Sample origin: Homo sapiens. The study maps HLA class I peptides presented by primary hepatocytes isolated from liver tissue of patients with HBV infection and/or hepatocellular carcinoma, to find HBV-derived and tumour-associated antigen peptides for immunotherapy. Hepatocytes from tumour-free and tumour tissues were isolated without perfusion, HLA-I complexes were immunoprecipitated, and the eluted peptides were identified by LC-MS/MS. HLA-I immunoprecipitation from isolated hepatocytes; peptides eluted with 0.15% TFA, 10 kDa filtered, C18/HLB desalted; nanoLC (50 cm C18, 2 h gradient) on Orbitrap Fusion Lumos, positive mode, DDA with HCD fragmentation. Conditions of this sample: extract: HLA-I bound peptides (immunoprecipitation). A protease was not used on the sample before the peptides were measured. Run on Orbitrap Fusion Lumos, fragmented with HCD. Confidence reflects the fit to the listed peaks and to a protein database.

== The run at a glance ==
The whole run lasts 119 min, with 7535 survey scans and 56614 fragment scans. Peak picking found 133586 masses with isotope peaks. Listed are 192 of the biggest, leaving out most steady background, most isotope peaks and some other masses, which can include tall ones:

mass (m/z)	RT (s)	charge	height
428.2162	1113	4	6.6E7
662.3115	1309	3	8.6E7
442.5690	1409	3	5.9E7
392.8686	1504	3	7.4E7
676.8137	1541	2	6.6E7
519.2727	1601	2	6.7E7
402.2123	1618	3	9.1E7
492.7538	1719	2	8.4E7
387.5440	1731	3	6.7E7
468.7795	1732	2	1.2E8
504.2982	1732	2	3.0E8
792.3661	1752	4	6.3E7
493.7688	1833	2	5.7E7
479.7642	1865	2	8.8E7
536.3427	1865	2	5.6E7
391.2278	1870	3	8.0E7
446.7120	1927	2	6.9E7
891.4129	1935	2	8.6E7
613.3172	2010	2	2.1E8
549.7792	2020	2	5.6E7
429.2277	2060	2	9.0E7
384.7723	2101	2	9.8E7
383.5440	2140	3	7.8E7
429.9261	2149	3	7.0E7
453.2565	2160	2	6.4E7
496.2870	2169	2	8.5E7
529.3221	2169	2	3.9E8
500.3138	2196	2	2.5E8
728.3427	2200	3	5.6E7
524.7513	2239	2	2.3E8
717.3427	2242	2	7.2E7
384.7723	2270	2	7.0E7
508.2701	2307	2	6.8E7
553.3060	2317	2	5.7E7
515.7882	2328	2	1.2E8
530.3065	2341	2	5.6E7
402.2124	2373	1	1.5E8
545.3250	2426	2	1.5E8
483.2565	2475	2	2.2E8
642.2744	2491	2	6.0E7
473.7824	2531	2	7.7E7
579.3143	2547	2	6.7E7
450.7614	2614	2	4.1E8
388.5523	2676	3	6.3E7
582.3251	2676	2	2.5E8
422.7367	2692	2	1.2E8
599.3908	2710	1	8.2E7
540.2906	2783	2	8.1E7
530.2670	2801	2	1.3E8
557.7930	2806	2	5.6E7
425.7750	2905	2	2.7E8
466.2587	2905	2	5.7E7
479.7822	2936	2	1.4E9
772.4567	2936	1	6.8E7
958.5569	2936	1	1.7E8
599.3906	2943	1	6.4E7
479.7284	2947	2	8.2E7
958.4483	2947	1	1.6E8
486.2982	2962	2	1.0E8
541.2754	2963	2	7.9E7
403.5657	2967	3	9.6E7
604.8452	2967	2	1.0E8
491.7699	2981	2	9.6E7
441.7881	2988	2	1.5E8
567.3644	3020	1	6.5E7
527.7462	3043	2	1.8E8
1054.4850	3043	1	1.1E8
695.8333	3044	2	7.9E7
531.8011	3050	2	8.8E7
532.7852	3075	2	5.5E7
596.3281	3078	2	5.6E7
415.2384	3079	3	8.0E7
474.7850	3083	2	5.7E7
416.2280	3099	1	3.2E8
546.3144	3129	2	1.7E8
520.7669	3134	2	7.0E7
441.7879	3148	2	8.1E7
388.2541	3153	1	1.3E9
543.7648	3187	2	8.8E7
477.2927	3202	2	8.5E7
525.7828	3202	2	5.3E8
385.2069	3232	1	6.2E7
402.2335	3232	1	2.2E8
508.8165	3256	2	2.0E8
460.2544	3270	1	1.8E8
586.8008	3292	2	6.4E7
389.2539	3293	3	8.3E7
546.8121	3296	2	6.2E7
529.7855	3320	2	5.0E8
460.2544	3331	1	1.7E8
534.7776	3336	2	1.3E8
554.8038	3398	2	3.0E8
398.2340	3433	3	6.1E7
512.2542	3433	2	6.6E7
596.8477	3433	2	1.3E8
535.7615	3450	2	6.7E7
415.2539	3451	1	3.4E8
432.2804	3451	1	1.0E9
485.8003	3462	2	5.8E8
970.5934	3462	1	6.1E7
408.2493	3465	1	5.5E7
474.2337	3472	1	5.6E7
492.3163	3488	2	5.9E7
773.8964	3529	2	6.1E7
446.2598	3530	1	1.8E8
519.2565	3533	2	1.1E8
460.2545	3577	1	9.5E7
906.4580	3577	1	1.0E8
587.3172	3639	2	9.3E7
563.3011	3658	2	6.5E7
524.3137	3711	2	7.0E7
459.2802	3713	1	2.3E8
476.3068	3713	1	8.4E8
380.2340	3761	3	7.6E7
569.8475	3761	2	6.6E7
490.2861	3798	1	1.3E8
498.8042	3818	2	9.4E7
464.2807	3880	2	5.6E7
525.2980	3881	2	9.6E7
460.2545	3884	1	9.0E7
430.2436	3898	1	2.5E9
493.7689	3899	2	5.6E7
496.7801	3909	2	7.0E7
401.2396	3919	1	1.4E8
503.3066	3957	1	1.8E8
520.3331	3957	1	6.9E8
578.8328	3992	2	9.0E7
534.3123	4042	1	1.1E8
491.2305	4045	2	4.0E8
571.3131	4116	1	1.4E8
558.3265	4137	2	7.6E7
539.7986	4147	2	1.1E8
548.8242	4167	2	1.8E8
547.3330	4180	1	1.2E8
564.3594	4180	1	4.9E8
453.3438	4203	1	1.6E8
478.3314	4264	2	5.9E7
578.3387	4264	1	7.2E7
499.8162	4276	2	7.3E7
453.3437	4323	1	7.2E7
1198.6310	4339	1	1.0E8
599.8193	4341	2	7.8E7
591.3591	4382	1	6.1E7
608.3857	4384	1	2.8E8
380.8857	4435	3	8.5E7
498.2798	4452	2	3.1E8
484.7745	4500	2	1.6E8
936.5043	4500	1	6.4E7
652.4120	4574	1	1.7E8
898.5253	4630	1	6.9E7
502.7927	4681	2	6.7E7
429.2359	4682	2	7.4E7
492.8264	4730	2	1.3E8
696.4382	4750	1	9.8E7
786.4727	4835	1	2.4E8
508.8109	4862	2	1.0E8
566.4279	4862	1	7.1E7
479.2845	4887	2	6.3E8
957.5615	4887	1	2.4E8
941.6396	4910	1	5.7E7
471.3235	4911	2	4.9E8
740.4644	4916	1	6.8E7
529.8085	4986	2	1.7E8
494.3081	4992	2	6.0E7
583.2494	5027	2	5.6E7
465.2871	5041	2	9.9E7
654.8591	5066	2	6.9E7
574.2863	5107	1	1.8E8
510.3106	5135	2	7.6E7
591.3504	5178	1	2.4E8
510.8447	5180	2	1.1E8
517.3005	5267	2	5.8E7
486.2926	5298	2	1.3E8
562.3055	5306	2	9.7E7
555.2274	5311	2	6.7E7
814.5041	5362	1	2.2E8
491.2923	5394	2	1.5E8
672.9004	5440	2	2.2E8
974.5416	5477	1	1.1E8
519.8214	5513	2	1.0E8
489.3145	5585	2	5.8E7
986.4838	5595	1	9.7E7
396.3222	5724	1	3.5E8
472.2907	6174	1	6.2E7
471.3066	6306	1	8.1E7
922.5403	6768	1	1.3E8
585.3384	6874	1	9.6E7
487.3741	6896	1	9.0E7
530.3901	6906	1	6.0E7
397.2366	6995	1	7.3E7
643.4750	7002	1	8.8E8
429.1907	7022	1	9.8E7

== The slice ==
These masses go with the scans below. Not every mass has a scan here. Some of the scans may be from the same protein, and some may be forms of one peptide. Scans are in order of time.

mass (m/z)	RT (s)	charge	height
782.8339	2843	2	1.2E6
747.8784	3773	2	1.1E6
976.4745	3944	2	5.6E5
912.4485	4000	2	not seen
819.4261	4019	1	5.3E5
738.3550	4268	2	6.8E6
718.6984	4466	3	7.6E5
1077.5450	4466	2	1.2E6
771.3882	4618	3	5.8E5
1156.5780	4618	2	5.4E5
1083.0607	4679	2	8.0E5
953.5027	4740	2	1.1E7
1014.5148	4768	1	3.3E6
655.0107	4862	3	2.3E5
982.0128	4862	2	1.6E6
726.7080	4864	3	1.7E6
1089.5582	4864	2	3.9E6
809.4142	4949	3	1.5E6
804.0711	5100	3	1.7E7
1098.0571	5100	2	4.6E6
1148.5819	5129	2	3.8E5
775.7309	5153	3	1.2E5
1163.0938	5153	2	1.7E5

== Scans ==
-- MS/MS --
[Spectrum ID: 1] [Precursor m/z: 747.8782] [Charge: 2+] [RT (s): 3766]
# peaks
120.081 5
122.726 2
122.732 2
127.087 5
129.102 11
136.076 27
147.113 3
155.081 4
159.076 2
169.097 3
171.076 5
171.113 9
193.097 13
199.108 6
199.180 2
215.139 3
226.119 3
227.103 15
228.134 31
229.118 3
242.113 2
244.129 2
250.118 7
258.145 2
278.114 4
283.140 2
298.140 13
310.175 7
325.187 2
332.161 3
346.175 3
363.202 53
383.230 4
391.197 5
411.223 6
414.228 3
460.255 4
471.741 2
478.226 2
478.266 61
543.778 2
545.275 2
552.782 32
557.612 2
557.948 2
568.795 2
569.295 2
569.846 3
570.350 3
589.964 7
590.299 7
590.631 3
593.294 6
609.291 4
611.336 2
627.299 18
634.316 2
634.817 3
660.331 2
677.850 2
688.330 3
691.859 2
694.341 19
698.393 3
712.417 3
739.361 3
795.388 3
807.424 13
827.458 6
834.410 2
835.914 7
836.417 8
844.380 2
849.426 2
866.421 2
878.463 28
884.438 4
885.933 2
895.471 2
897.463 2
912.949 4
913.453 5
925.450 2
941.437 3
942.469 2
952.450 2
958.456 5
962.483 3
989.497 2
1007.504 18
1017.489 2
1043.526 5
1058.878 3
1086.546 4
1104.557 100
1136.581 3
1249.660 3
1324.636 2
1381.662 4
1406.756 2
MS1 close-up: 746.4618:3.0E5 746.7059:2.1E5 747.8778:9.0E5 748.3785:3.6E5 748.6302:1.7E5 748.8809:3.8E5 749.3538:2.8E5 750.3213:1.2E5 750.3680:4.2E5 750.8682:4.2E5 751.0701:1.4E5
Matched peaks: 147.113 -> y1 +K; 310.175 -> y2 +Y; 478.266 -> y4 +PA; 593.294 -> y5 +D; 694.341 -> y6 +T; 807.424 -> y7 +I; 878.463 -> y8 +A; 1007.504 -> y9 +E; 1104.557 -> y10 +P; 552.782 -> y10 2+; 634.316 -> y11 2+ +Y; 1324.636 -> y12 +G; 1381.662 -> y13 +G; 171.113 -> b2 +LG; 228.134 -> b3 +G; 391.197 -> b4 +Y; 688.330 -> b7 +PEA; 1017.489 -> b10 +ITD; 129.102 -> y1-H2O; 363.202 -> y3-H2O; 460.255 -> y4-H2O; 989.497 -> y9-H2O; 1086.546 -> y10-H2O; 543.778 -> y10-H2O 2+; 660.331 -> a7; 739.361 -> prec-NH3 2+; 169.097 -> PA internal; 199.108 -> PE-CO internal; 215.139 -> IT internal; 227.103 -> PE internal; 278.114 -> GGY internal; 298.140 -> PEA internal; 332.161 -> PAY internal; 411.223 -> PEAI internal; 627.299 -> PEAITD internal; 136.076 -> imm Y
Ranked matches: {"LGGYPEAITDPAYK": "99%"}
From: Carbamoyl-phosphate synthase [ammonia], mitochondrial (CPS1, P31327)

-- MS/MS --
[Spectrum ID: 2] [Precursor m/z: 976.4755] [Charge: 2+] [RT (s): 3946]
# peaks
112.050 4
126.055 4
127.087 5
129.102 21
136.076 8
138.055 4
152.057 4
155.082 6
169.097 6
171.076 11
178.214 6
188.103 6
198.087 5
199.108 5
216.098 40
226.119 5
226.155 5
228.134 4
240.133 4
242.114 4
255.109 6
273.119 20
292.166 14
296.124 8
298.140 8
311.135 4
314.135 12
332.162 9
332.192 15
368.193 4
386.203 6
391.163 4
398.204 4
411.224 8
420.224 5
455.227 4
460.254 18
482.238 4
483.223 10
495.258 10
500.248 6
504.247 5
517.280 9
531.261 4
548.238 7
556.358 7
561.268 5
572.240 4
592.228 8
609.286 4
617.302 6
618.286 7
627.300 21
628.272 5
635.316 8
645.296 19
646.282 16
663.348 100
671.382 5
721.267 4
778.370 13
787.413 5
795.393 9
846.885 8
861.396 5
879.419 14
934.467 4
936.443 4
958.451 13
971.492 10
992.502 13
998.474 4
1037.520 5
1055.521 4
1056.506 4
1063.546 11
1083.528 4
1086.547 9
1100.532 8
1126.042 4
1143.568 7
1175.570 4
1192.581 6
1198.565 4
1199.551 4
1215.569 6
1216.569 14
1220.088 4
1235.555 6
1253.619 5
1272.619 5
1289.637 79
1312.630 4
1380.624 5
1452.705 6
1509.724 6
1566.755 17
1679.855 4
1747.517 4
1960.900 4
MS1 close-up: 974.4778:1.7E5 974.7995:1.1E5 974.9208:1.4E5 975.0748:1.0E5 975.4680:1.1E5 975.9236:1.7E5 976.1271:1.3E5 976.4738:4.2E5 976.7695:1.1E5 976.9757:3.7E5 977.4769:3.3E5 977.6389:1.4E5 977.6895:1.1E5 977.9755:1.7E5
Matched peaks: 332.192 -> y3 +KGQ; 495.258 -> y4 +Y; 663.348 -> y6 +PA; 778.370 -> y7 +D; 879.419 -> y8 +T; 992.502 -> y9 +I; 1063.546 -> y10 +A; 1192.581 -> y11 +E; 1289.637 -> y12 +P; 1452.705 -> y13 +Y; 1509.724 -> y14 +G; 1566.755 -> y15 +G; 1679.855 -> y16 +L; 216.098 -> b2 +NT; 273.119 -> b3 +G; 386.203 -> b4 +L; 500.248 -> b6 +GG; 861.396 -> y8-H2O; 1175.570 -> y11-NH3; 1272.619 -> y12-NH3; 198.087 -> b2-H2O; 255.109 -> b3-H2O; 368.193 -> b4-H2O; 482.238 -> b6-H2O; 483.223 -> b6-NH3; 645.296 -> b7-H2O; 646.282 -> b7-NH3; 1055.521 -> b11-H2O; 1056.506 -> b11-NH3; 188.103 -> a2; 169.097 -> PA internal; 228.134 -> GLG internal; 292.166 -> YK internal; 296.124 -> TDP-H2O internal; 298.140 -> PEA internal; 314.135 -> TDP internal; 332.162 -> PAY internal; 411.224 -> PEAI internal; 420.224 -> AYKG internal; 460.254 -> PAYK internal; 517.280 -> PAYKG internal; 627.300 -> PEAITD internal; 136.076 -> imm Y
Ranked matches: {"NTGLGGYPEAITDPAYKGQ": "99%"}
From: Carbamoyl-phosphate synthase [ammonia], mitochondrial (CPS1, P31327)

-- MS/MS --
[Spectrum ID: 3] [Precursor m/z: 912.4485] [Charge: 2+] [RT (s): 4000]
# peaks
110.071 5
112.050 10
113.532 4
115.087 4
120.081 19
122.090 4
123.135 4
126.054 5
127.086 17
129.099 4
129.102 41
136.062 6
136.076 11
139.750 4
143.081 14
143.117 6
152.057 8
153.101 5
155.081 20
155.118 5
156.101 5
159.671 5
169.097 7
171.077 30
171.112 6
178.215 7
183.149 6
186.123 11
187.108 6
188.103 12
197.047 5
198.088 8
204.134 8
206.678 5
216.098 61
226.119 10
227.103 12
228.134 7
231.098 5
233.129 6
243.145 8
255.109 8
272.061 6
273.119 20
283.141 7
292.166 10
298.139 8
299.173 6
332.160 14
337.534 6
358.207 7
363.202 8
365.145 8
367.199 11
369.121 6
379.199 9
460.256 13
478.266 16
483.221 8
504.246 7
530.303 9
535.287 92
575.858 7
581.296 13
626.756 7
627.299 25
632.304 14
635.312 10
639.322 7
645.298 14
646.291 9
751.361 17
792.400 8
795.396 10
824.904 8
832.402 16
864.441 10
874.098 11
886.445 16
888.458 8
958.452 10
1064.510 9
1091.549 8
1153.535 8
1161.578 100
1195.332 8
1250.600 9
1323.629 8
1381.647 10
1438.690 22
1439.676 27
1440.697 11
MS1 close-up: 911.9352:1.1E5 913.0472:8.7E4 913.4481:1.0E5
Relative to scan 2, this peptide measures about 128.05 Da lighter. The peaks in common include scan 2's b2 and b3. Moved by the same mass: scan 2's y3 to 204.134 (y2 here), y4 to 367.199 (y3 here), y6 to 535.287 (y5 here), y8 to 751.361 (y7 here), y9 to 864.441 (y8 here).
Matched peaks: 204.134 -> y2 +KG; 367.199 -> y3 +Y; 535.287 -> y5 +PA; 751.361 -> y7 +TD; 864.441 -> y8 +I; 1064.510 -> y10 +EA; 1161.578 -> y11 +P; 581.296 -> y11 2+; 1381.647 -> y13 +GY; 1438.690 -> y14 +G; 216.098 -> b2 +NT; 273.119 -> b3 +G; 186.123 -> y2-H2O; 187.108 -> y2-NH3; 632.304 -> y6-H2O; 198.088 -> b2-H2O; 255.109 -> b3-H2O; 483.221 -> b6-NH3; 645.298 -> b7-H2O; 646.291 -> b7-NH3; 1439.676 -> b15-H2O; 188.103 -> a2; 143.117 -> GL-CO internal; 169.097 -> PA internal; 171.112 -> GL internal; 227.103 -> PE internal; 228.134 -> GLG internal; 292.166 -> YK internal; 298.139 -> PEA internal; 332.160 -> PAY internal; 363.202 -> AYK internal; 460.256 -> PAYK internal; 627.299 -> PEAITD internal; 136.076 -> imm Y
Ranked matches: {"NTGLGGYPEAITDPAYKG": "99%"}
From: Carbamoyl-phosphate synthase [ammonia], mitochondrial (CPS1, P31327)

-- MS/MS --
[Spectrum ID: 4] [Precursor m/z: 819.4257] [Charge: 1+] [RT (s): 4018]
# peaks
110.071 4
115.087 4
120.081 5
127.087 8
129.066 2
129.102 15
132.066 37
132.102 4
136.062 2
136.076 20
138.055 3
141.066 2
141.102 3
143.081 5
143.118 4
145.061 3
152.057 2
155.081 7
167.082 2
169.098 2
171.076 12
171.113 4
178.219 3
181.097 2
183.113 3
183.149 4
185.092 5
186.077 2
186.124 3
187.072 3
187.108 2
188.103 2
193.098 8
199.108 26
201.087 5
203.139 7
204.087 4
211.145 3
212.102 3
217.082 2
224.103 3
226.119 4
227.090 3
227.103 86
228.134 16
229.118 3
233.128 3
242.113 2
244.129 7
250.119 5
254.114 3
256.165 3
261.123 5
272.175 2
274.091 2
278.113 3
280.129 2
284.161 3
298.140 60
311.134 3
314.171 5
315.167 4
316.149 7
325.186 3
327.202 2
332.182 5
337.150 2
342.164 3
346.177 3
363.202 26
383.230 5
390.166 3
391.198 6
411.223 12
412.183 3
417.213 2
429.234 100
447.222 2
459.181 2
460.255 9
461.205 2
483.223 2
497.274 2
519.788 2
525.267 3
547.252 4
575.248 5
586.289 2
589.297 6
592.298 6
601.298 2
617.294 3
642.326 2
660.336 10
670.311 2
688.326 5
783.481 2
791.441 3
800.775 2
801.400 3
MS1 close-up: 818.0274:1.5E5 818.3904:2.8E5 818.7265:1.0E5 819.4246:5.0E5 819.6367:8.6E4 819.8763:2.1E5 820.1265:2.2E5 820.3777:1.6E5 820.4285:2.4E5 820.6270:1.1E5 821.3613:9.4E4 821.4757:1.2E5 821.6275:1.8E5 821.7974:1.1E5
Against scan 1, the neutral mass is about 675.32 Da lighter. The peaks in common include that scan's b2, b3, b4 and b7. Moved by the same mass: scan 1's y7 to 132.102 (y1 here), y8 to 203.139 (y2 here), y9 to 332.182 (y3 here), y10 to 429.234 (y4 here).
Matched peaks: 132.102 -> y1 +I; 203.139 -> y2 +A; 332.182 -> y3 +E; 429.234 -> y4 +P; 592.298 -> y5 +Y; 171.113 -> b2 +LG; 228.134 -> b3 +G; 391.198 -> b4 +Y; 617.294 -> b6 +PE; 688.326 -> b7 +A; 314.171 -> y3-H2O; 411.223 -> y4-H2O; 143.118 -> a2; 363.202 -> a4; 589.297 -> a6; 660.336 -> a7; 278.113 -> GGY internal; 280.129 -> PEA-H2O internal; 298.140 -> PEA internal; 390.166 -> YPE internal; 461.205 -> YPEA internal; 136.076 -> imm Y
Ranked matches: {"LGGYPEAI": "98%"}
From: Carbamoyl-phosphate synthase [ammonia], mitochondrial (CPS1, P31327)

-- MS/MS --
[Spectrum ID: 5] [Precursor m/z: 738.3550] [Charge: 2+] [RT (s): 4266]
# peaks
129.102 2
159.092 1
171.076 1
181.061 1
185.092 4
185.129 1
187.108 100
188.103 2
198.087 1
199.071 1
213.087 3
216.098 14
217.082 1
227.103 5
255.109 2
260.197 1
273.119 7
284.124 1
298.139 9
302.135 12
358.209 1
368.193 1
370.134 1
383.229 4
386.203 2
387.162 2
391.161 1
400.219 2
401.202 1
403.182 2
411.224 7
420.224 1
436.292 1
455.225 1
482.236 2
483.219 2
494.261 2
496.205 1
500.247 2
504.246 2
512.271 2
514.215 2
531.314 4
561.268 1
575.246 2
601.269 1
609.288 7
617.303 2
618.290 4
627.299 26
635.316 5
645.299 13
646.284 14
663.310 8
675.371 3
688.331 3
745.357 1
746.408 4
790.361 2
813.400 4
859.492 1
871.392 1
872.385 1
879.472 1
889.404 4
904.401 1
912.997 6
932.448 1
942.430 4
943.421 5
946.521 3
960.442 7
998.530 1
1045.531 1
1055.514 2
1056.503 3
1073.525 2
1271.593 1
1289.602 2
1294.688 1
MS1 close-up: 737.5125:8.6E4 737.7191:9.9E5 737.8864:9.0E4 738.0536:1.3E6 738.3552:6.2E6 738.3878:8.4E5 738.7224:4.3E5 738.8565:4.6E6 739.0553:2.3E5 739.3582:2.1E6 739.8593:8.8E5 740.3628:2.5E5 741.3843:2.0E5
Compared with scan 3, the neutral mass is about 348.19 Da lighter. Shared peaks include that scan's b2 and b3. Shifted by that mass: scan 3's y7 to 403.182 (y4 here), y11 to 813.400 (y8 here).
Matched peaks: 187.108 -> y2 +PA; 302.135 -> y3 +D; 403.182 -> y4 +T; 813.400 -> y8; 216.098 -> b2 +NT; 273.119 -> b3 +G; 386.203 -> b4 +L; 500.247 -> b6 +GG; 663.310 -> b7 +Y; 889.404 -> b9 +PE; 960.442 -> b10 +A; 1073.525 -> b11 +I; 1289.602 -> b13 +TD; 284.124 -> y3-H2O; 198.087 -> b2-H2O; 199.071 -> b2-NH3; 255.109 -> b3-H2O; 368.193 -> b4-H2O; 482.236 -> b6-H2O; 483.219 -> b6-NH3; 645.299 -> b7-H2O; 646.284 -> b7-NH3; 871.392 -> b9-H2O; 872.385 -> b9-NH3; 942.430 -> b10-H2O; 943.421 -> b10-NH3; 1055.514 -> b11-H2O; 1056.503 -> b11-NH3; 1271.593 -> b13-H2O; 188.103 -> a2; 358.209 -> a4; 635.316 -> a7; 932.448 -> a10; 1045.531 -> a11; 185.092 -> DP-CO internal; 185.129 -> AI internal; 213.087 -> DP internal; 217.082 -> TD internal; 227.103 -> PE internal; 298.139 -> PEA internal; 401.202 -> AITD internal; 411.224 -> PEAI internal; 512.271 -> PEAIT internal; 627.299 -> PEAITD internal
Ranked matches: {"NTGLGGYPEAITDPA": "99%"}
From: Carbamoyl-phosphate synthase [ammonia], mitochondrial (CPS1, P31327)

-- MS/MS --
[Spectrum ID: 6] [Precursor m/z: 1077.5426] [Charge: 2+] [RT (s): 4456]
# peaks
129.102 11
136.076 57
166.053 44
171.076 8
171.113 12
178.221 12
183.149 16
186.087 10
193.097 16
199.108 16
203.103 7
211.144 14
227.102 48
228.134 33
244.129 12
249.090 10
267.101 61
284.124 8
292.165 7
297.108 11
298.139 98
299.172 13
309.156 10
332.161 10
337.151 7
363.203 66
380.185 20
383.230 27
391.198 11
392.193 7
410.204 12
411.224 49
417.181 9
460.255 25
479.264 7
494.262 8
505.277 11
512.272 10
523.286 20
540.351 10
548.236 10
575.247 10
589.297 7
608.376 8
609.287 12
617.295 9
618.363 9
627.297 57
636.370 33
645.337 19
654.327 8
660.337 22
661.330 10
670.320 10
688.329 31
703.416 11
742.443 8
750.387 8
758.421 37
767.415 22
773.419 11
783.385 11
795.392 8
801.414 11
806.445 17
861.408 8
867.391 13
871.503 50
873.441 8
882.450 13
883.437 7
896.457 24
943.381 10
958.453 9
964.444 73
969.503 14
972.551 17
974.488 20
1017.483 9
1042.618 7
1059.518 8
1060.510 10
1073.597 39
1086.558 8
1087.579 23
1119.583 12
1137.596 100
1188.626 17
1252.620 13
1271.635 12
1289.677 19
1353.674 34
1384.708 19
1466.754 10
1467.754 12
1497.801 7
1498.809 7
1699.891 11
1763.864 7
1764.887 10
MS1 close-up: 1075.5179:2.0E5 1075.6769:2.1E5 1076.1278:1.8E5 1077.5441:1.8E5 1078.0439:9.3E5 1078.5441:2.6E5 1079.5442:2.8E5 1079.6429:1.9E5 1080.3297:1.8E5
Against scan 1, this peptide measures about 659.33 Da heavier. Recurring here: that scan's b2, b3, b4, b7 and b10. Moved by the same mass: that scan's y1 to 806.445 (y7 here), y2 to 969.503 (y8 here), y4 to 1137.596 (y10 here), y5 to 1252.620 (y11 here), y6 to 1353.674 (y12 here).
Matched peaks: 166.053 -> y1 +M[Oxidation]; 267.101 -> y2 +T; 380.185 -> y3 +L; 806.445 -> y7; 969.503 -> y8 +Y; 1137.596 -> y10 +PA; 1252.620 -> y11 +D; 1353.674 -> y12 +T; 1466.754 -> y13 +I; 882.450 -> y16 2+ +PEA; 171.113 -> b2 +LG; 228.134 -> b3 +G; 391.198 -> b4 +Y; 617.295 -> b6 +PE; 688.329 -> b7 +A; 801.414 -> b8 +I; 1017.483 -> b10 +TD; 203.103 -> y2-CH4SO; 249.090 -> y2-H2O; 660.337 -> y6-H2O; 661.330 -> y6-NH3; 742.443 -> y7-CH4SO; 1073.597 -> y10-CH4SO; 1119.583 -> y10-H2O; 1188.626 -> y11-CH4SO; 1289.677 -> y12-CH4SO; 1699.891 -> y16-CH4SO; 873.441 -> y16-H2O 2+; 670.320 -> b7-H2O; 363.203 -> a4; 589.297 -> a6; 773.419 -> a8; 284.124 -> DPA internal; 298.139 -> PEA internal; 299.172 -> GQI internal; 332.161 -> PAY internal; 411.224 -> PEAI internal; 460.255 -> PAYK internal; 512.272 -> PEAIT internal; 627.297 -> PEAITD internal; 645.337 -> PAYKGQ internal; 136.076 -> imm Y; 1467.754 -> y13 isotope
Ranked matches: {"LGGYPEAITDPAYKGQILTM[Oxidation]": "99%"}
From: Carbamoyl-phosphate synthase [ammonia], mitochondrial (CPS1, P31327)

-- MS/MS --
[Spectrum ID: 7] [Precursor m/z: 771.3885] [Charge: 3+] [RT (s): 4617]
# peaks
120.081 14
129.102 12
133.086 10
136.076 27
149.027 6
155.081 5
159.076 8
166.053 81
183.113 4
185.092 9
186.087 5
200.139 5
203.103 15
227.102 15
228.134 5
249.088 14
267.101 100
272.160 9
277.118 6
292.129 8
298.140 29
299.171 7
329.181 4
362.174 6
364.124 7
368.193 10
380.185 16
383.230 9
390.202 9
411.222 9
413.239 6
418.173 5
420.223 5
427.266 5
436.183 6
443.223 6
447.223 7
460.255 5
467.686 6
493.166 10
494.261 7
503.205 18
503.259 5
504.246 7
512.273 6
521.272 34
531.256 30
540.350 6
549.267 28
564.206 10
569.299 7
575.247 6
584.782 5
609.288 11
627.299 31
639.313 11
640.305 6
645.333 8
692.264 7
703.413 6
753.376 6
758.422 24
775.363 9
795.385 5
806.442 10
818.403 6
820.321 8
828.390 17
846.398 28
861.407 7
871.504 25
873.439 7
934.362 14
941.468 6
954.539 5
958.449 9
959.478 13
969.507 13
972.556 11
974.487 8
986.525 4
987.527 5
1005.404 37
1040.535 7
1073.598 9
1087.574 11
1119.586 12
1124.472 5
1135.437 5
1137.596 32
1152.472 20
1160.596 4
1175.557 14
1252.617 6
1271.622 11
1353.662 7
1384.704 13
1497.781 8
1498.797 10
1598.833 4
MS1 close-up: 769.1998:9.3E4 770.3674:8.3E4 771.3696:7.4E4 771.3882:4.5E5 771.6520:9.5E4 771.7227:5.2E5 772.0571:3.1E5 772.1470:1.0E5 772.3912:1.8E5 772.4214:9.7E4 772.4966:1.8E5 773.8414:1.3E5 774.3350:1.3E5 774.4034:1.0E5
Relative to scan 6, this peptide measures about 158.07 Da heavier. The peaks in common include scan 6's y1, y2, y3, y7, y8, y10, y11 and y12. Shifted by that mass: scan 6's b2 to 329.181 (b4 here), b4 to 549.267 (b6 here), b6 to 775.363 (b8 here), b7 to 846.398 (b9 here), b8 to 959.478 (b10 here).
Matched peaks: 166.053 -> y1 +M[Oxidation]; 267.101 -> y2 +T; 380.185 -> y3 +L; 806.442 -> y7; 969.507 -> y8 +Y; 1040.535 -> y9 +A; 1137.596 -> y10 +P; 569.299 -> y10 2+; 1252.617 -> y11 +D; 1353.662 -> y12 +T; 159.076 -> b2 +TG; 272.160 -> b3 +L; 329.181 -> b4 +G; 549.267 -> b6 +GY; 775.363 -> b8 +PE; 846.398 -> b9 +A; 959.478 -> b10 +I; 1175.557 -> b12 +TD; 203.103 -> y2-CH4SO; 249.088 -> y2-H2O; 362.174 -> y3-H2O; 1073.598 -> y10-CH4SO; 1119.586 -> y10-H2O; 873.439 -> y16-H2O 2+; 368.193 -> b5-H2O; 531.256 -> b6-H2O; 828.390 -> b9-H2O; 941.468 -> b10-H2O; 521.272 -> a6; 818.403 -> a9; 186.087 -> GQ internal; 227.102 -> PE internal; 228.134 -> GLG internal; 298.140 -> PEA internal; 299.171 -> GQI internal; 411.222 -> PEAI internal; 420.223 -> AYKG internal; 427.266 -> KGQI internal; 460.255 -> PAYK internal; 512.273 -> PEAIT internal; 627.299 -> PEAITD internal; 645.333 -> PAYKGQ internal; 136.076 -> imm Y
Ranked matches: {"TGLGGYPEAITDPAYKGQILTM[Oxidation]": "99%"}
From: Carbamoyl-phosphate synthase [ammonia], mitochondrial (CPS1, P31327)

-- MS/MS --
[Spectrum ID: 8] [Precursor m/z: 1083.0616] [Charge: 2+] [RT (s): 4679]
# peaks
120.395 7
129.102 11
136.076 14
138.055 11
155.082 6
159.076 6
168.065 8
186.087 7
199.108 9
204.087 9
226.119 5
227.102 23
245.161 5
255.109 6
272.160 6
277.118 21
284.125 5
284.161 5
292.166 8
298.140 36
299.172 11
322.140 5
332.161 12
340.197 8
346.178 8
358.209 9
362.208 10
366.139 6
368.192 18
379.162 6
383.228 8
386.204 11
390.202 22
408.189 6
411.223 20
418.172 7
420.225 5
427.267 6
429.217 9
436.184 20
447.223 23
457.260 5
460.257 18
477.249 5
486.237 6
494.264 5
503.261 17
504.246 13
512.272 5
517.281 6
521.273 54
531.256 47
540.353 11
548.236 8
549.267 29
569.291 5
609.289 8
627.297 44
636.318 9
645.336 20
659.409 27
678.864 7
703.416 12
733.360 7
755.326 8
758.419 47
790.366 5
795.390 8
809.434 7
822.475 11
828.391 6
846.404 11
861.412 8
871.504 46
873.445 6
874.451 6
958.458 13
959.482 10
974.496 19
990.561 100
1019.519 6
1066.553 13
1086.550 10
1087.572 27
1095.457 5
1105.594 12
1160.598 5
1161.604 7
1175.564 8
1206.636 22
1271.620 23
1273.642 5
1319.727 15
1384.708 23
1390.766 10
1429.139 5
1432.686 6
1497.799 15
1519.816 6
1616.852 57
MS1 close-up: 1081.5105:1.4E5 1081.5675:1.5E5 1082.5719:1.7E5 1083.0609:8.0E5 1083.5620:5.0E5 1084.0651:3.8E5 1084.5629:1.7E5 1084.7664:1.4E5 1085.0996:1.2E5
Relative to scan 7, this peptide measures about 147.04 Da lighter. The peaks in common include that scan's b2, b3, b6, b9, b10 and b12. Moved by the same mass: scan 7's y7 to 659.409 (y6 here), y8 to 822.475 (y7 here), y10 to 990.561 (y9 here), y11 to 1105.594 (y10 here), y12 to 1206.636 (y11 here).
Matched peaks: 659.409 -> y6; 822.475 -> y7 +Y; 990.561 -> y9 +PA; 1105.594 -> y10 +D; 1206.636 -> y11 +T; 1319.727 -> y12 +I; 1390.766 -> y13 +A; 1519.816 -> y14 +E; 1616.852 -> y15 +P; 159.076 -> b2 +TG; 272.160 -> b3 +L; 386.204 -> b5 +GG; 549.267 -> b6 +Y; 846.404 -> b9 +PEA; 959.482 -> b10 +I; 1175.564 -> b12 +TD; 457.260 -> y4-NH3; 1087.572 -> y10-H2O; 368.192 -> b5-H2O; 531.256 -> b6-H2O; 828.391 -> b9-H2O; 358.209 -> a5; 521.273 -> a6; 284.125 -> DPA internal; 298.140 -> PEA internal; 299.172 -> GQI internal; 332.161 -> PAY internal; 411.223 -> PEAI internal; 420.225 -> AYKG internal; 427.267 -> KGQI internal; 460.257 -> PAYK internal; 477.249 -> YKGQ internal; 512.272 -> PEAIT internal; 517.281 -> PAYKG internal; 627.297 -> PEAITD internal; 645.336 -> PAYKGQ internal; 136.076 -> imm Y
Ranked matches: {"TGLGGYPEAITDPAYKGQILT": "99%"}
From: Carbamoyl-phosphate synthase [ammonia], mitochondrial (CPS1, P31327)

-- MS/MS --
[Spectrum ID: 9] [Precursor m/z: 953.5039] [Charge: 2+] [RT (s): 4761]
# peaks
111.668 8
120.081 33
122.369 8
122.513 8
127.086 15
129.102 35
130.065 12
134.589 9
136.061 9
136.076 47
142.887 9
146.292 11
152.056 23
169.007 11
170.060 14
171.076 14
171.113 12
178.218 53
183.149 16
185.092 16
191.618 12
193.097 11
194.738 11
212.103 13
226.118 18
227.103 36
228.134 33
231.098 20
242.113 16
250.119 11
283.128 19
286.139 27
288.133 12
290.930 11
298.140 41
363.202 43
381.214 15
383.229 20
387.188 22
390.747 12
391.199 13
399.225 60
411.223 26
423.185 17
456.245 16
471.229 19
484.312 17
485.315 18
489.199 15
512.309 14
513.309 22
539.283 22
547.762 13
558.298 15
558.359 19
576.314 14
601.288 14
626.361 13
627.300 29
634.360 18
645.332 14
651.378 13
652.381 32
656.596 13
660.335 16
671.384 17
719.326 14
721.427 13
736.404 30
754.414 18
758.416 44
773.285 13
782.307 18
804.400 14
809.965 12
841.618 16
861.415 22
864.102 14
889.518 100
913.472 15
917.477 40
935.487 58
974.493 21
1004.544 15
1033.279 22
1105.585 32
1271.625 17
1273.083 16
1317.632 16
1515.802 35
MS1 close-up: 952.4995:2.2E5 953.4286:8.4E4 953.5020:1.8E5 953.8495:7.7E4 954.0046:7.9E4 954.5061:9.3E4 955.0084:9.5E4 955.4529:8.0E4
Relative to scan 1, the neutral mass is about 411.25 Da heavier. Recurring here: scan 1's b2, b3 and b4. Shifted by that mass: scan 1's y1 to 558.359 (y5 here), y2 to 721.427 (y6 here), y4 to 889.518 (y8 here), y5 to 1004.544 (y9 here), y6 to 1105.585 (y10 here).
Matched peaks: 558.359 -> y5; 721.427 -> y6 +Y; 889.518 -> y8 +PA; 1004.544 -> y9 +D; 1105.585 -> y10 +T; 1515.802 -> y14; 758.416 -> y14 2+; 171.113 -> b2 +LG; 228.134 -> b3 +G; 391.199 -> b4 +Y; 363.202 -> a4; 136.076 -> imm Y
Ranked matches: {"LGGYPEAITDPAYKGQIL": "90%"}
From: Carbamoyl-phosphate synthase [ammonia], mitochondrial (CPS1, P31327)

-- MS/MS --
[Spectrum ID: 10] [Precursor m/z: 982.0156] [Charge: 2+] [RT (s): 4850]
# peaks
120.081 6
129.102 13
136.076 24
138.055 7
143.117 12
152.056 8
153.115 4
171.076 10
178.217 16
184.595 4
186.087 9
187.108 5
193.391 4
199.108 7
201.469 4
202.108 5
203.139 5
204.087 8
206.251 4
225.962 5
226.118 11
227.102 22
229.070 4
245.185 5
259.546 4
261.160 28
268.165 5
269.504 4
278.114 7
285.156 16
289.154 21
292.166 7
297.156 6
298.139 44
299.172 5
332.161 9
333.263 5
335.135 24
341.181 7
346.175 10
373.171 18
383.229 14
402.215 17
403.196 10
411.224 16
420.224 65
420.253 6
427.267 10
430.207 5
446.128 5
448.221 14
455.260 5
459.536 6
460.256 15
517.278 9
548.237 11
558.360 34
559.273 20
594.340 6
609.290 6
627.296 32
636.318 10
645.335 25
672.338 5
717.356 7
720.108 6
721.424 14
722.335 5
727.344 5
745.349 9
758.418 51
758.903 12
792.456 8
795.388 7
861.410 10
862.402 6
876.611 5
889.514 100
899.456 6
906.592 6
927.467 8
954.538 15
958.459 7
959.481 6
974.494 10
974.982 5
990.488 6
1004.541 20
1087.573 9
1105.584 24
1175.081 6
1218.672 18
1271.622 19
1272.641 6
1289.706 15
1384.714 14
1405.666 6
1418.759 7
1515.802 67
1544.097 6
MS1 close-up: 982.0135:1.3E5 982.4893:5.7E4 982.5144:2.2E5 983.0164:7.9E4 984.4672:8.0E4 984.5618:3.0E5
Relative to scan 9, this peptide measures about 57.02 Da heavier. The peaks in common include scan 9's y5, y6, y8, y9, y10 and y14. Moved by the same mass: scan 9's b3 to 285.156 (b4 here), b4 to 448.221 (b5 here).
Matched peaks: 245.185 -> y2 +IL; 558.360 -> y5 +KGQ; 721.424 -> y6 +Y; 792.456 -> y7 +A; 889.514 -> y8 +P; 1004.541 -> y9 +D; 1105.584 -> y10 +T; 1218.672 -> y11 +I; 1289.706 -> y12 +A; 1418.759 -> y13 +E; 1515.802 -> y14 +P; 285.156 -> b4; 448.221 -> b5 +Y; 745.349 -> b8 +PEA; 959.481 -> b10 +IT; 1405.666 -> b14; 1087.573 -> y10-H2O; 430.207 -> b5-H2O; 727.344 -> b8-H2O; 143.117 -> a2; 420.224 -> a5; 717.356 -> a8; 278.114 -> GGY internal; 298.139 -> PEA internal; 299.172 -> GQI internal; 332.161 -> PAY internal; 411.224 -> PEAI internal; 427.267 -> KGQI internal; 460.256 -> PAYK internal; 517.278 -> PAYKG internal; 627.296 -> PEAITD internal; 645.335 -> PAYKGQ internal; 136.076 -> imm Y
Ranked matches: {"GLGGYPEAITDPAYKGQIL": "99%"}
From: Carbamoyl-phosphate synthase [ammonia], mitochondrial (CPS1, P31327)

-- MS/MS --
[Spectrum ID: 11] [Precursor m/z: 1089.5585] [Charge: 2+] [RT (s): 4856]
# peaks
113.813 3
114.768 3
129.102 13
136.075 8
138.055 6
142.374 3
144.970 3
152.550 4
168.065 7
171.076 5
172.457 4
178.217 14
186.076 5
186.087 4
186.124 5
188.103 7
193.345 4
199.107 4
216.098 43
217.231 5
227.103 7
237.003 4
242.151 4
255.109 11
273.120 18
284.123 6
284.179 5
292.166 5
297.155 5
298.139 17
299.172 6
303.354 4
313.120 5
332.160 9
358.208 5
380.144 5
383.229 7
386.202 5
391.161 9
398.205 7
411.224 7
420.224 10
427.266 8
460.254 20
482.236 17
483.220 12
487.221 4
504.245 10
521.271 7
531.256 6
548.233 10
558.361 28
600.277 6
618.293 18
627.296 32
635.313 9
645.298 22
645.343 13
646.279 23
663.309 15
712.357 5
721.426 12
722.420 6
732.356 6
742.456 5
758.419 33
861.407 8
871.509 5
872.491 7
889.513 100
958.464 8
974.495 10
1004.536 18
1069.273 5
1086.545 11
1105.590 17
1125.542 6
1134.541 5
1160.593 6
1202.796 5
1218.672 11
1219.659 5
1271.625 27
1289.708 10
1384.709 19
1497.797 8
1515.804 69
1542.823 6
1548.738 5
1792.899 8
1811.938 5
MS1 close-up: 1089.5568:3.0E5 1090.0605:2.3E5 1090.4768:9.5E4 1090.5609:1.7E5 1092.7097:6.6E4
Against scan 10, the neutral mass is about 215.09 Da heavier. Recurring here: scan 10's y5, y6, y8, y9, y10, y11, y12 and y14. Shifted by that mass: scan 10's b5 to 663.309 (b7 here).
Matched peaks: 558.361 -> y5; 721.426 -> y6 +Y; 889.513 -> y8 +PA; 1004.536 -> y9 +D; 1105.590 -> y10 +T; 1218.672 -> y11 +I; 1289.708 -> y12 +A; 1515.804 -> y14 +PE; 1792.899 -> y17 +GGY; 216.098 -> b2 +NT; 273.120 -> b3 +G; 386.202 -> b4 +L; 663.309 -> b7 +GGY; 872.491 -> y8-NH3; 1497.797 -> y14-H2O; 255.109 -> b3-H2O; 482.236 -> b6-H2O; 483.220 -> b6-NH3; 645.298 -> b7-H2O; 646.279 -> b7-NH3; 958.464 -> b19-H2O 2+; 188.103 -> a2; 358.208 -> a4; 635.313 -> a7; 186.087 -> GQ internal; 186.124 -> KG internal; 199.107 -> PE-CO internal; 227.103 -> PE internal; 242.151 -> QI internal; 284.123 -> DPA internal; 292.166 -> YK internal; 298.139 -> PEA internal; 299.172 -> GQI internal; 332.160 -> PAY internal; 411.224 -> PEAI internal; 420.224 -> AYKG internal; 427.266 -> KGQI internal; 460.254 -> PAYK internal; 627.296 -> PEAITD internal; 136.075 -> imm Y
Ranked matches: {"NTGLGGYPEAITDPAYKGQIL": "99%"}
From: Carbamoyl-phosphate synthase [ammonia], mitochondrial (CPS1, P31327)

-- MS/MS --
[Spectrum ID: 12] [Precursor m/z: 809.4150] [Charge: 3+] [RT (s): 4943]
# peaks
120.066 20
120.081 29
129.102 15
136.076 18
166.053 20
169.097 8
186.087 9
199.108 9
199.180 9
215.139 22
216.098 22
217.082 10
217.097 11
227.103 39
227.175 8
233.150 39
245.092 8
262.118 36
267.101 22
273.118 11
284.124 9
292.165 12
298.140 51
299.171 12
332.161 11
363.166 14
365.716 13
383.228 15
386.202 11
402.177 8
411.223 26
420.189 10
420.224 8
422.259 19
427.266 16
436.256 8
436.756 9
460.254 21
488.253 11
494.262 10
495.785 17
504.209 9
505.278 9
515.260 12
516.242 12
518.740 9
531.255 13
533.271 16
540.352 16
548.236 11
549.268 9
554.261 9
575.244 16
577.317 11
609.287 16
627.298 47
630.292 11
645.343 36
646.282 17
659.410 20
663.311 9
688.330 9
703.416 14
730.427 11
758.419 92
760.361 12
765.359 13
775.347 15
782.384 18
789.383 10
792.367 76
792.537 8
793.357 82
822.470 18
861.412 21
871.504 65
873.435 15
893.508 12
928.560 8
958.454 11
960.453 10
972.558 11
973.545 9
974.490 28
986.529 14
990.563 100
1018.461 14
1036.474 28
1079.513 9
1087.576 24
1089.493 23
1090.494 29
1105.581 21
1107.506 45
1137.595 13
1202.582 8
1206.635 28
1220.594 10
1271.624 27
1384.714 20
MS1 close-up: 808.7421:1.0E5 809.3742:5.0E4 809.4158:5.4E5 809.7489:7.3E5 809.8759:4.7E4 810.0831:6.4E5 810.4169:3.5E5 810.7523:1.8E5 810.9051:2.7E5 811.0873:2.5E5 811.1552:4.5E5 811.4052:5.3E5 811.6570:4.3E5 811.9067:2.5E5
Relative to scan 8, the neutral mass is about 261.11 Da heavier. The peaks in common include scan 8's y6, y7, y9, y10 and y11. Shifted by that mass: that scan's b2 to 420.189 (b4 here), b3 to 533.271 (b5 here), b9 to 1107.506 (b11 here), b10 to 1220.594 (b12 here).
Matched peaks: 120.066 -> y1 +T; 233.150 -> y2 +L; 659.410 -> y6; 822.470 -> y7 +Y; 893.508 -> y8 +A; 990.563 -> y9 +P; 495.785 -> y9 2+; 1105.581 -> y10 +D; 1206.635 -> y11 +T; 262.118 -> b2 +FN; 363.166 -> b3 +T; 420.189 -> b4 +G; 533.271 -> b5 +L; 1036.474 -> b10; 1107.506 -> b11 +A; 1220.594 -> b12 +I; 215.139 -> y2-H2O; 972.558 -> y9-H2O; 1087.576 -> y10-H2O; 245.092 -> b2-NH3; 402.177 -> b4-H2O; 515.260 -> b5-H2O; 516.242 -> b5-NH3; 630.292 -> b7-NH3; 792.367 -> b8-H2O; 793.357 -> b8-NH3; 1018.461 -> b10-H2O; 1089.493 -> b11-H2O; 1202.582 -> b12-H2O; 505.278 -> a5; 1079.513 -> a11; 169.097 -> PA internal; 186.087 -> GQ internal; 199.108 -> PE-CO internal; 199.180 -> IL-CO internal; 216.098 -> NT internal; 217.082 -> TD internal; 227.103 -> PE internal; 227.175 -> IL internal; 273.118 -> NTG internal; 284.124 -> DPA internal; 292.165 -> YK internal; 298.140 -> PEA internal; 299.171 -> GQI internal; 332.161 -> PAY internal; 386.202 -> NTGL internal; 411.223 -> PEAI internal; 420.224 -> AYKG internal; 427.266 -> KGQI internal; 460.254 -> PAYK internal; 627.298 -> PEAITD internal; 120.081 -> imm F; 136.076 -> imm Y; 1090.494 -> b11-H2O isotope
Ranked matches: {"FNTGLGGYPEAITDPAYKGQILT": "99%"}
From: Carbamoyl-phosphate synthase [ammonia], mitochondrial (CPS1, P31327)

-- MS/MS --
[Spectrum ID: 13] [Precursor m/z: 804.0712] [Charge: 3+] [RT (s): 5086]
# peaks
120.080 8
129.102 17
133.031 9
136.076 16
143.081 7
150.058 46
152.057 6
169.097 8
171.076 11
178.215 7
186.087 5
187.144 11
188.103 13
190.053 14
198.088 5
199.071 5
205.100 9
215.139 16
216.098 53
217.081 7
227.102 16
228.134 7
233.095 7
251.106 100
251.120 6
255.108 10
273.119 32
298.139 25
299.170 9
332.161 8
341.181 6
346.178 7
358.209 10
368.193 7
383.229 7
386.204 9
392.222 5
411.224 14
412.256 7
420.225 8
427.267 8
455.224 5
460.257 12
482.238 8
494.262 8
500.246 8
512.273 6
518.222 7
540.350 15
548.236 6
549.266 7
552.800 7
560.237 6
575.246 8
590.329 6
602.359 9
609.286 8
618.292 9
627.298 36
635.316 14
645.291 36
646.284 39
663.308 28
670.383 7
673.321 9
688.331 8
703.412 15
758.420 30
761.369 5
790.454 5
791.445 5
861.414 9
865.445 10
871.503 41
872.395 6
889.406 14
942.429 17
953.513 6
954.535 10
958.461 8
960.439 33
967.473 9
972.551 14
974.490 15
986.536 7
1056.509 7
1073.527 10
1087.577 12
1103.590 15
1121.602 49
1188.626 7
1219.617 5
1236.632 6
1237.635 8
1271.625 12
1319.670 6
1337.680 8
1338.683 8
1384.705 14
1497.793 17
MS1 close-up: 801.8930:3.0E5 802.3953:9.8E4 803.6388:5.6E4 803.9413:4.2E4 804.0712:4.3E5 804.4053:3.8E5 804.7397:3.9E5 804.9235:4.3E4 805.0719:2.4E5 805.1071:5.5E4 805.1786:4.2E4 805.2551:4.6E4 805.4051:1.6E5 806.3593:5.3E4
Against scan 11, this peptide measures about 232.09 Da heavier. Shared peaks include scan 11's b2, b3, b4 and b7. Shifted by that mass: scan 11's y5 to 790.454 (y7 here), y6 to 953.513 (y8 here), y8 to 1121.602 (y10 here), y9 to 1236.632 (y11 here), y10 to 1337.680 (y12 here).
Matched peaks: 150.058 -> y1 +M; 251.106 -> y2 +T; 790.454 -> y7; 953.513 -> y8 +Y; 1121.602 -> y10 +PA; 1236.632 -> y11 +D; 1337.680 -> y12 +T; 216.098 -> b2 +NT; 273.119 -> b3 +G; 386.204 -> b4 +L; 500.246 -> b6 +GG; 663.308 -> b7 +Y; 889.406 -> b9 +PE; 960.439 -> b10 +A; 1073.527 -> b11 +I; 967.473 -> b19 2+; 233.095 -> y2-H2O; 346.178 -> y3-H2O; 1103.590 -> y10-H2O; 1319.670 -> y12-H2O; 865.445 -> y16-H2O 2+; 198.088 -> b2-H2O; 199.071 -> b2-NH3; 255.108 -> b3-H2O; 368.193 -> b4-H2O; 482.238 -> b6-H2O; 646.284 -> b7-NH3; 942.429 -> b10-H2O; 1056.509 -> b11-NH3; 958.461 -> b19-H2O 2+; 188.103 -> a2; 358.209 -> a4; 635.316 -> a7; 861.414 -> a9; 169.097 -> PA internal; 186.087 -> GQ internal; 187.144 -> IT-CO internal; 215.139 -> IT internal; 217.081 -> TD internal; 227.102 -> PE internal; 228.134 -> GLG internal; 298.139 -> PEA internal; 299.170 -> GQI internal; 332.161 -> PAY internal; 411.224 -> PEAI internal; 412.256 -> GQIL internal; 420.225 -> AYKG internal; 427.267 -> KGQI internal; 460.257 -> PAYK internal; 512.273 -> PEAIT internal; 627.298 -> PEAITD internal; 136.076 -> imm Y; 1237.635 -> y11 isotope; 1338.683 -> y12 isotope
Ranked matches: {"NTGLGGYPEAITDPAYKGQILTM": "99%"}
From: Carbamoyl-phosphate synthase [ammonia], mitochondrial (CPS1, P31327)

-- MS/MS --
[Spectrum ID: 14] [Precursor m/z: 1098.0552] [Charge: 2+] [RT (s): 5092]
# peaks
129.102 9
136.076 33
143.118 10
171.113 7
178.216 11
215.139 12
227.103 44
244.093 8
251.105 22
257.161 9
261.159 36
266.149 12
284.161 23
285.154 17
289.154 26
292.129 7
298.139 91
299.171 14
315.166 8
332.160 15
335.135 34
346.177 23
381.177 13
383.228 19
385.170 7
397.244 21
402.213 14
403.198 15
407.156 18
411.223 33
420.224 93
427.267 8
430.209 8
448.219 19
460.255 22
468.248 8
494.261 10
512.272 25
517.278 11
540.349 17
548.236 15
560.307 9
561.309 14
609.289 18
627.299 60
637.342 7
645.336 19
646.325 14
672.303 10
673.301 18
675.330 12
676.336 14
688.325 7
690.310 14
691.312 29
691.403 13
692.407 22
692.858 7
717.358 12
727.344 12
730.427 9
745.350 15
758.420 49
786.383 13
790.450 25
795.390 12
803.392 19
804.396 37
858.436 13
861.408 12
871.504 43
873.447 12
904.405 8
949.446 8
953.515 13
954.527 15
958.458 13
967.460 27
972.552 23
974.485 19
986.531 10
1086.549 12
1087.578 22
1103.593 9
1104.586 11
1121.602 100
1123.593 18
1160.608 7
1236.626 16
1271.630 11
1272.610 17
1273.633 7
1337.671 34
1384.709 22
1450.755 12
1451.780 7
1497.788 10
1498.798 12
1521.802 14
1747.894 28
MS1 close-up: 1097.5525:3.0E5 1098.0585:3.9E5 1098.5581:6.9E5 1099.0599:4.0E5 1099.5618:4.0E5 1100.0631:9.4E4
Relative to scan 13, the neutral mass is about 215.10 Da lighter. Shared peaks include that scan's y2, y7, y8, y10, y11 and y12. Shifted by that mass: scan 13's b4 to 171.113 (b2 here), b6 to 285.154 (b4 here), b7 to 448.219 (b5 here), b10 to 745.350 (b8 here), b11 to 858.436 (b9 here).
Matched peaks: 251.105 -> y2 +TM; 790.450 -> y7; 953.515 -> y8 +Y; 1121.602 -> y10 +PA; 561.309 -> y10 2+; 1236.626 -> y11 +D; 1337.671 -> y12 +T; 1450.755 -> y13 +I; 1521.802 -> y14 +A; 1747.894 -> y16 +PE; 171.113 -> b2 +GL; 285.154 -> b4 +GG; 448.219 -> b5 +Y; 745.350 -> b8 +PEA; 858.436 -> b9 +I; 346.177 -> y3-H2O; 645.336 -> y6-NH3; 1103.593 -> y10-H2O; 1104.586 -> y10-NH3; 430.209 -> b5-H2O; 727.344 -> b8-H2O; 143.118 -> a2; 257.161 -> a4; 420.224 -> a5; 717.358 -> a8; 298.139 -> PEA internal; 299.171 -> GQI internal; 332.160 -> PAY internal; 385.170 -> TDPA internal; 411.223 -> PEAI internal; 427.267 -> KGQI internal; 460.255 -> PAYK internal; 512.272 -> PEAIT internal; 517.278 -> PAYKG internal; 627.299 -> PEAITD internal; 136.076 -> imm Y
Ranked matches: {"GLGGYPEAITDPAYKGQILTM": "99%"}
From: Carbamoyl-phosphate synthase [ammonia], mitochondrial (CPS1, P31327)

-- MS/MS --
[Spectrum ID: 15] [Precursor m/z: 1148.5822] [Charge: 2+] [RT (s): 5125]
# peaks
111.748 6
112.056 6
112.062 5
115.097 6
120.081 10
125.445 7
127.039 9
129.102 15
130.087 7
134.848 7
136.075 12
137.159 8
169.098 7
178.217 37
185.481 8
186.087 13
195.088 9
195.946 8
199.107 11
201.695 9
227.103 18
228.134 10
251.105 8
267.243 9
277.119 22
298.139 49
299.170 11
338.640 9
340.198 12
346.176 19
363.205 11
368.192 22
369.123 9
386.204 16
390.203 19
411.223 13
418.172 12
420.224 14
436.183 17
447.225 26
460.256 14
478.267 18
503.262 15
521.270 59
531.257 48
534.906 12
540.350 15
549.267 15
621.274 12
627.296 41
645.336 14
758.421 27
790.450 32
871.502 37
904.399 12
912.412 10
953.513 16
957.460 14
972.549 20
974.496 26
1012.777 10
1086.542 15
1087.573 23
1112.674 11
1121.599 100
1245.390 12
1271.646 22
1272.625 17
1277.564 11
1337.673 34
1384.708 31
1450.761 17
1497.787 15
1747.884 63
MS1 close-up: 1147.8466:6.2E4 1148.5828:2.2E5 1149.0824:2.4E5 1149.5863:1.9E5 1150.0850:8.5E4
Compared with scan 7, the neutral mass is about 15.99 Da lighter. The peaks in common include that scan's b6. Shifted by that mass: scan 7's y2 to 251.105, y7 to 790.450, y8 to 953.513, y10 to 1121.599, y12 to 1337.673.
Matched peaks: 251.105 -> y2 +TM; 790.450 -> y7; 953.513 -> y8 +Y; 1121.599 -> y10 +PA; 1337.673 -> y12 +TD; 1450.761 -> y13 +I; 1747.884 -> y16 +PEA; 386.204 -> b5; 549.267 -> b6 +Y; 1272.625 -> b13; 346.176 -> y3-H2O; 645.336 -> y6-NH3; 368.192 -> b5-H2O; 531.257 -> b6-H2O; 521.270 -> a6; 228.134 -> GLG internal; 298.139 -> PEA internal; 299.170 -> GQI internal; 363.205 -> AYK internal; 411.223 -> PEAI internal; 420.224 -> AYKG internal; 460.256 -> PAYK internal; 627.296 -> PEAITD internal; 136.075 -> imm Y
Ranked matches: {"TGLGGYPEAITDPAYKGQILTM": "90%"}
From: Carbamoyl-phosphate synthase [ammonia], mitochondrial (CPS1, P31327)

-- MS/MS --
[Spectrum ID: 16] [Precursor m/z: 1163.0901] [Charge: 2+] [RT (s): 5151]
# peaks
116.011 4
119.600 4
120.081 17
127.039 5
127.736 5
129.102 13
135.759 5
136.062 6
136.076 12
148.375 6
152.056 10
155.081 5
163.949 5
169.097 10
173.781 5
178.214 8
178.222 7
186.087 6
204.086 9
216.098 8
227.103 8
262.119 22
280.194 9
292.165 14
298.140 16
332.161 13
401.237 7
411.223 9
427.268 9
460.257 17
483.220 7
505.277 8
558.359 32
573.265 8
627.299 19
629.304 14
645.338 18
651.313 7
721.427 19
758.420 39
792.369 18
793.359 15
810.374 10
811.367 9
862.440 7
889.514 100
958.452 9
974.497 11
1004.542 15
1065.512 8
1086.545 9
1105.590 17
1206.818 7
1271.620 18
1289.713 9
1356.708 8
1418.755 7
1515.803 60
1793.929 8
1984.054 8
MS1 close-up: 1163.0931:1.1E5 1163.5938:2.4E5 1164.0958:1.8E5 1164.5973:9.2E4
Compared with scan 12, the neutral mass is about 101.06 Da lighter. The peaks in common include scan 12's b2. Shifted by that mass: scan 12's y6 to 558.359 (y5 here), y7 to 721.427 (y6 here), y9 to 889.514 (y8 here), y10 to 1004.542 (y9 here), y11 to 1105.590 (y10 here).
Matched peaks: 558.359 -> y5; 721.427 -> y6 +Y; 889.514 -> y8 +PA; 1004.542 -> y9 +D; 1105.590 -> y10 +T; 1289.713 -> y12 +AI; 1418.755 -> y13 +E; 1515.803 -> y14 +P; 262.119 -> b2 +FN; 810.374 -> b8; 573.265 -> b6-NH3; 629.304 -> b7-H2O; 792.369 -> b8-H2O; 793.359 -> b8-NH3; 169.097 -> PA internal; 186.087 -> GQ internal; 216.098 -> NT internal; 227.103 -> PE internal; 292.165 -> YK internal; 298.140 -> PEA internal; 332.161 -> PAY internal; 411.223 -> PEAI internal; 427.268 -> KGQI internal; 460.257 -> PAYK internal; 627.299 -> PEAITD internal; 645.338 -> PAYKGQ internal; 120.081 -> imm F; 136.076 -> imm Y
Ranked matches: {"FNTGLGGYPEAITDPAYKGQIL": "90%"}
From: Carbamoyl-phosphate synthase [ammonia], mitochondrial (CPS1, P31327)

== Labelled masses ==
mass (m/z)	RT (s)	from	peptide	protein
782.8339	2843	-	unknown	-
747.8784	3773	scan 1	LGGYPEAITDPAYK	CPS1
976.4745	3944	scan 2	NTGLGGYPEAITDPAYKGQ	CPS1
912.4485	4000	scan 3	NTGLGGYPEAITDPAYKG	CPS1
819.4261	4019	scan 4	LGGYPEAI	CPS1
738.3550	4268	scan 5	NTGLGGYPEAITDPA	CPS1
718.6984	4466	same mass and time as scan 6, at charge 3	LGGYPEAITDPAYKGQILTM[Oxidation]	CPS1
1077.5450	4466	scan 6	LGGYPEAITDPAYKGQILTM[Oxidation]	CPS1
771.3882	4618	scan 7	TGLGGYPEAITDPAYKGQILTM[Oxidation]	CPS1
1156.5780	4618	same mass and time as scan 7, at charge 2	TGLGGYPEAITDPAYKGQILTM[Oxidation]	CPS1
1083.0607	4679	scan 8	TGLGGYPEAITDPAYKGQILT	CPS1
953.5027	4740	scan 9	LGGYPEAITDPAYKGQIL	CPS1
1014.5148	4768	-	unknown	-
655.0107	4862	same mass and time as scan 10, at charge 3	GLGGYPEAITDPAYKGQIL	CPS1
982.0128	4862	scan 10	GLGGYPEAITDPAYKGQIL	CPS1
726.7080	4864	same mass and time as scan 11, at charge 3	NTGLGGYPEAITDPAYKGQIL	CPS1
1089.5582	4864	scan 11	NTGLGGYPEAITDPAYKGQIL	CPS1
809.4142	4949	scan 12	FNTGLGGYPEAITDPAYKGQILT	CPS1
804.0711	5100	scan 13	NTGLGGYPEAITDPAYKGQILTM	CPS1
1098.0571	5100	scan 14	GLGGYPEAITDPAYKGQILTM	CPS1
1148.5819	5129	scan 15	TGLGGYPEAITDPAYKGQILTM	CPS1
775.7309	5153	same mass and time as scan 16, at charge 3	FNTGLGGYPEAITDPAYKGQIL	CPS1
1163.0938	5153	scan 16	FNTGLGGYPEAITDPAYKGQIL	CPS1

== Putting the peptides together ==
- Scans 1, 2, 3, 4, 5, 6, 7, 8, 9, 10, 11, 12, 13, 14, 15 and 16: 15 peptides of Carbamoyl-phosphate synthase [ammonia], mitochondrial (CPS1, P31327). These scans cover residues 73-96 of its 1500 residues.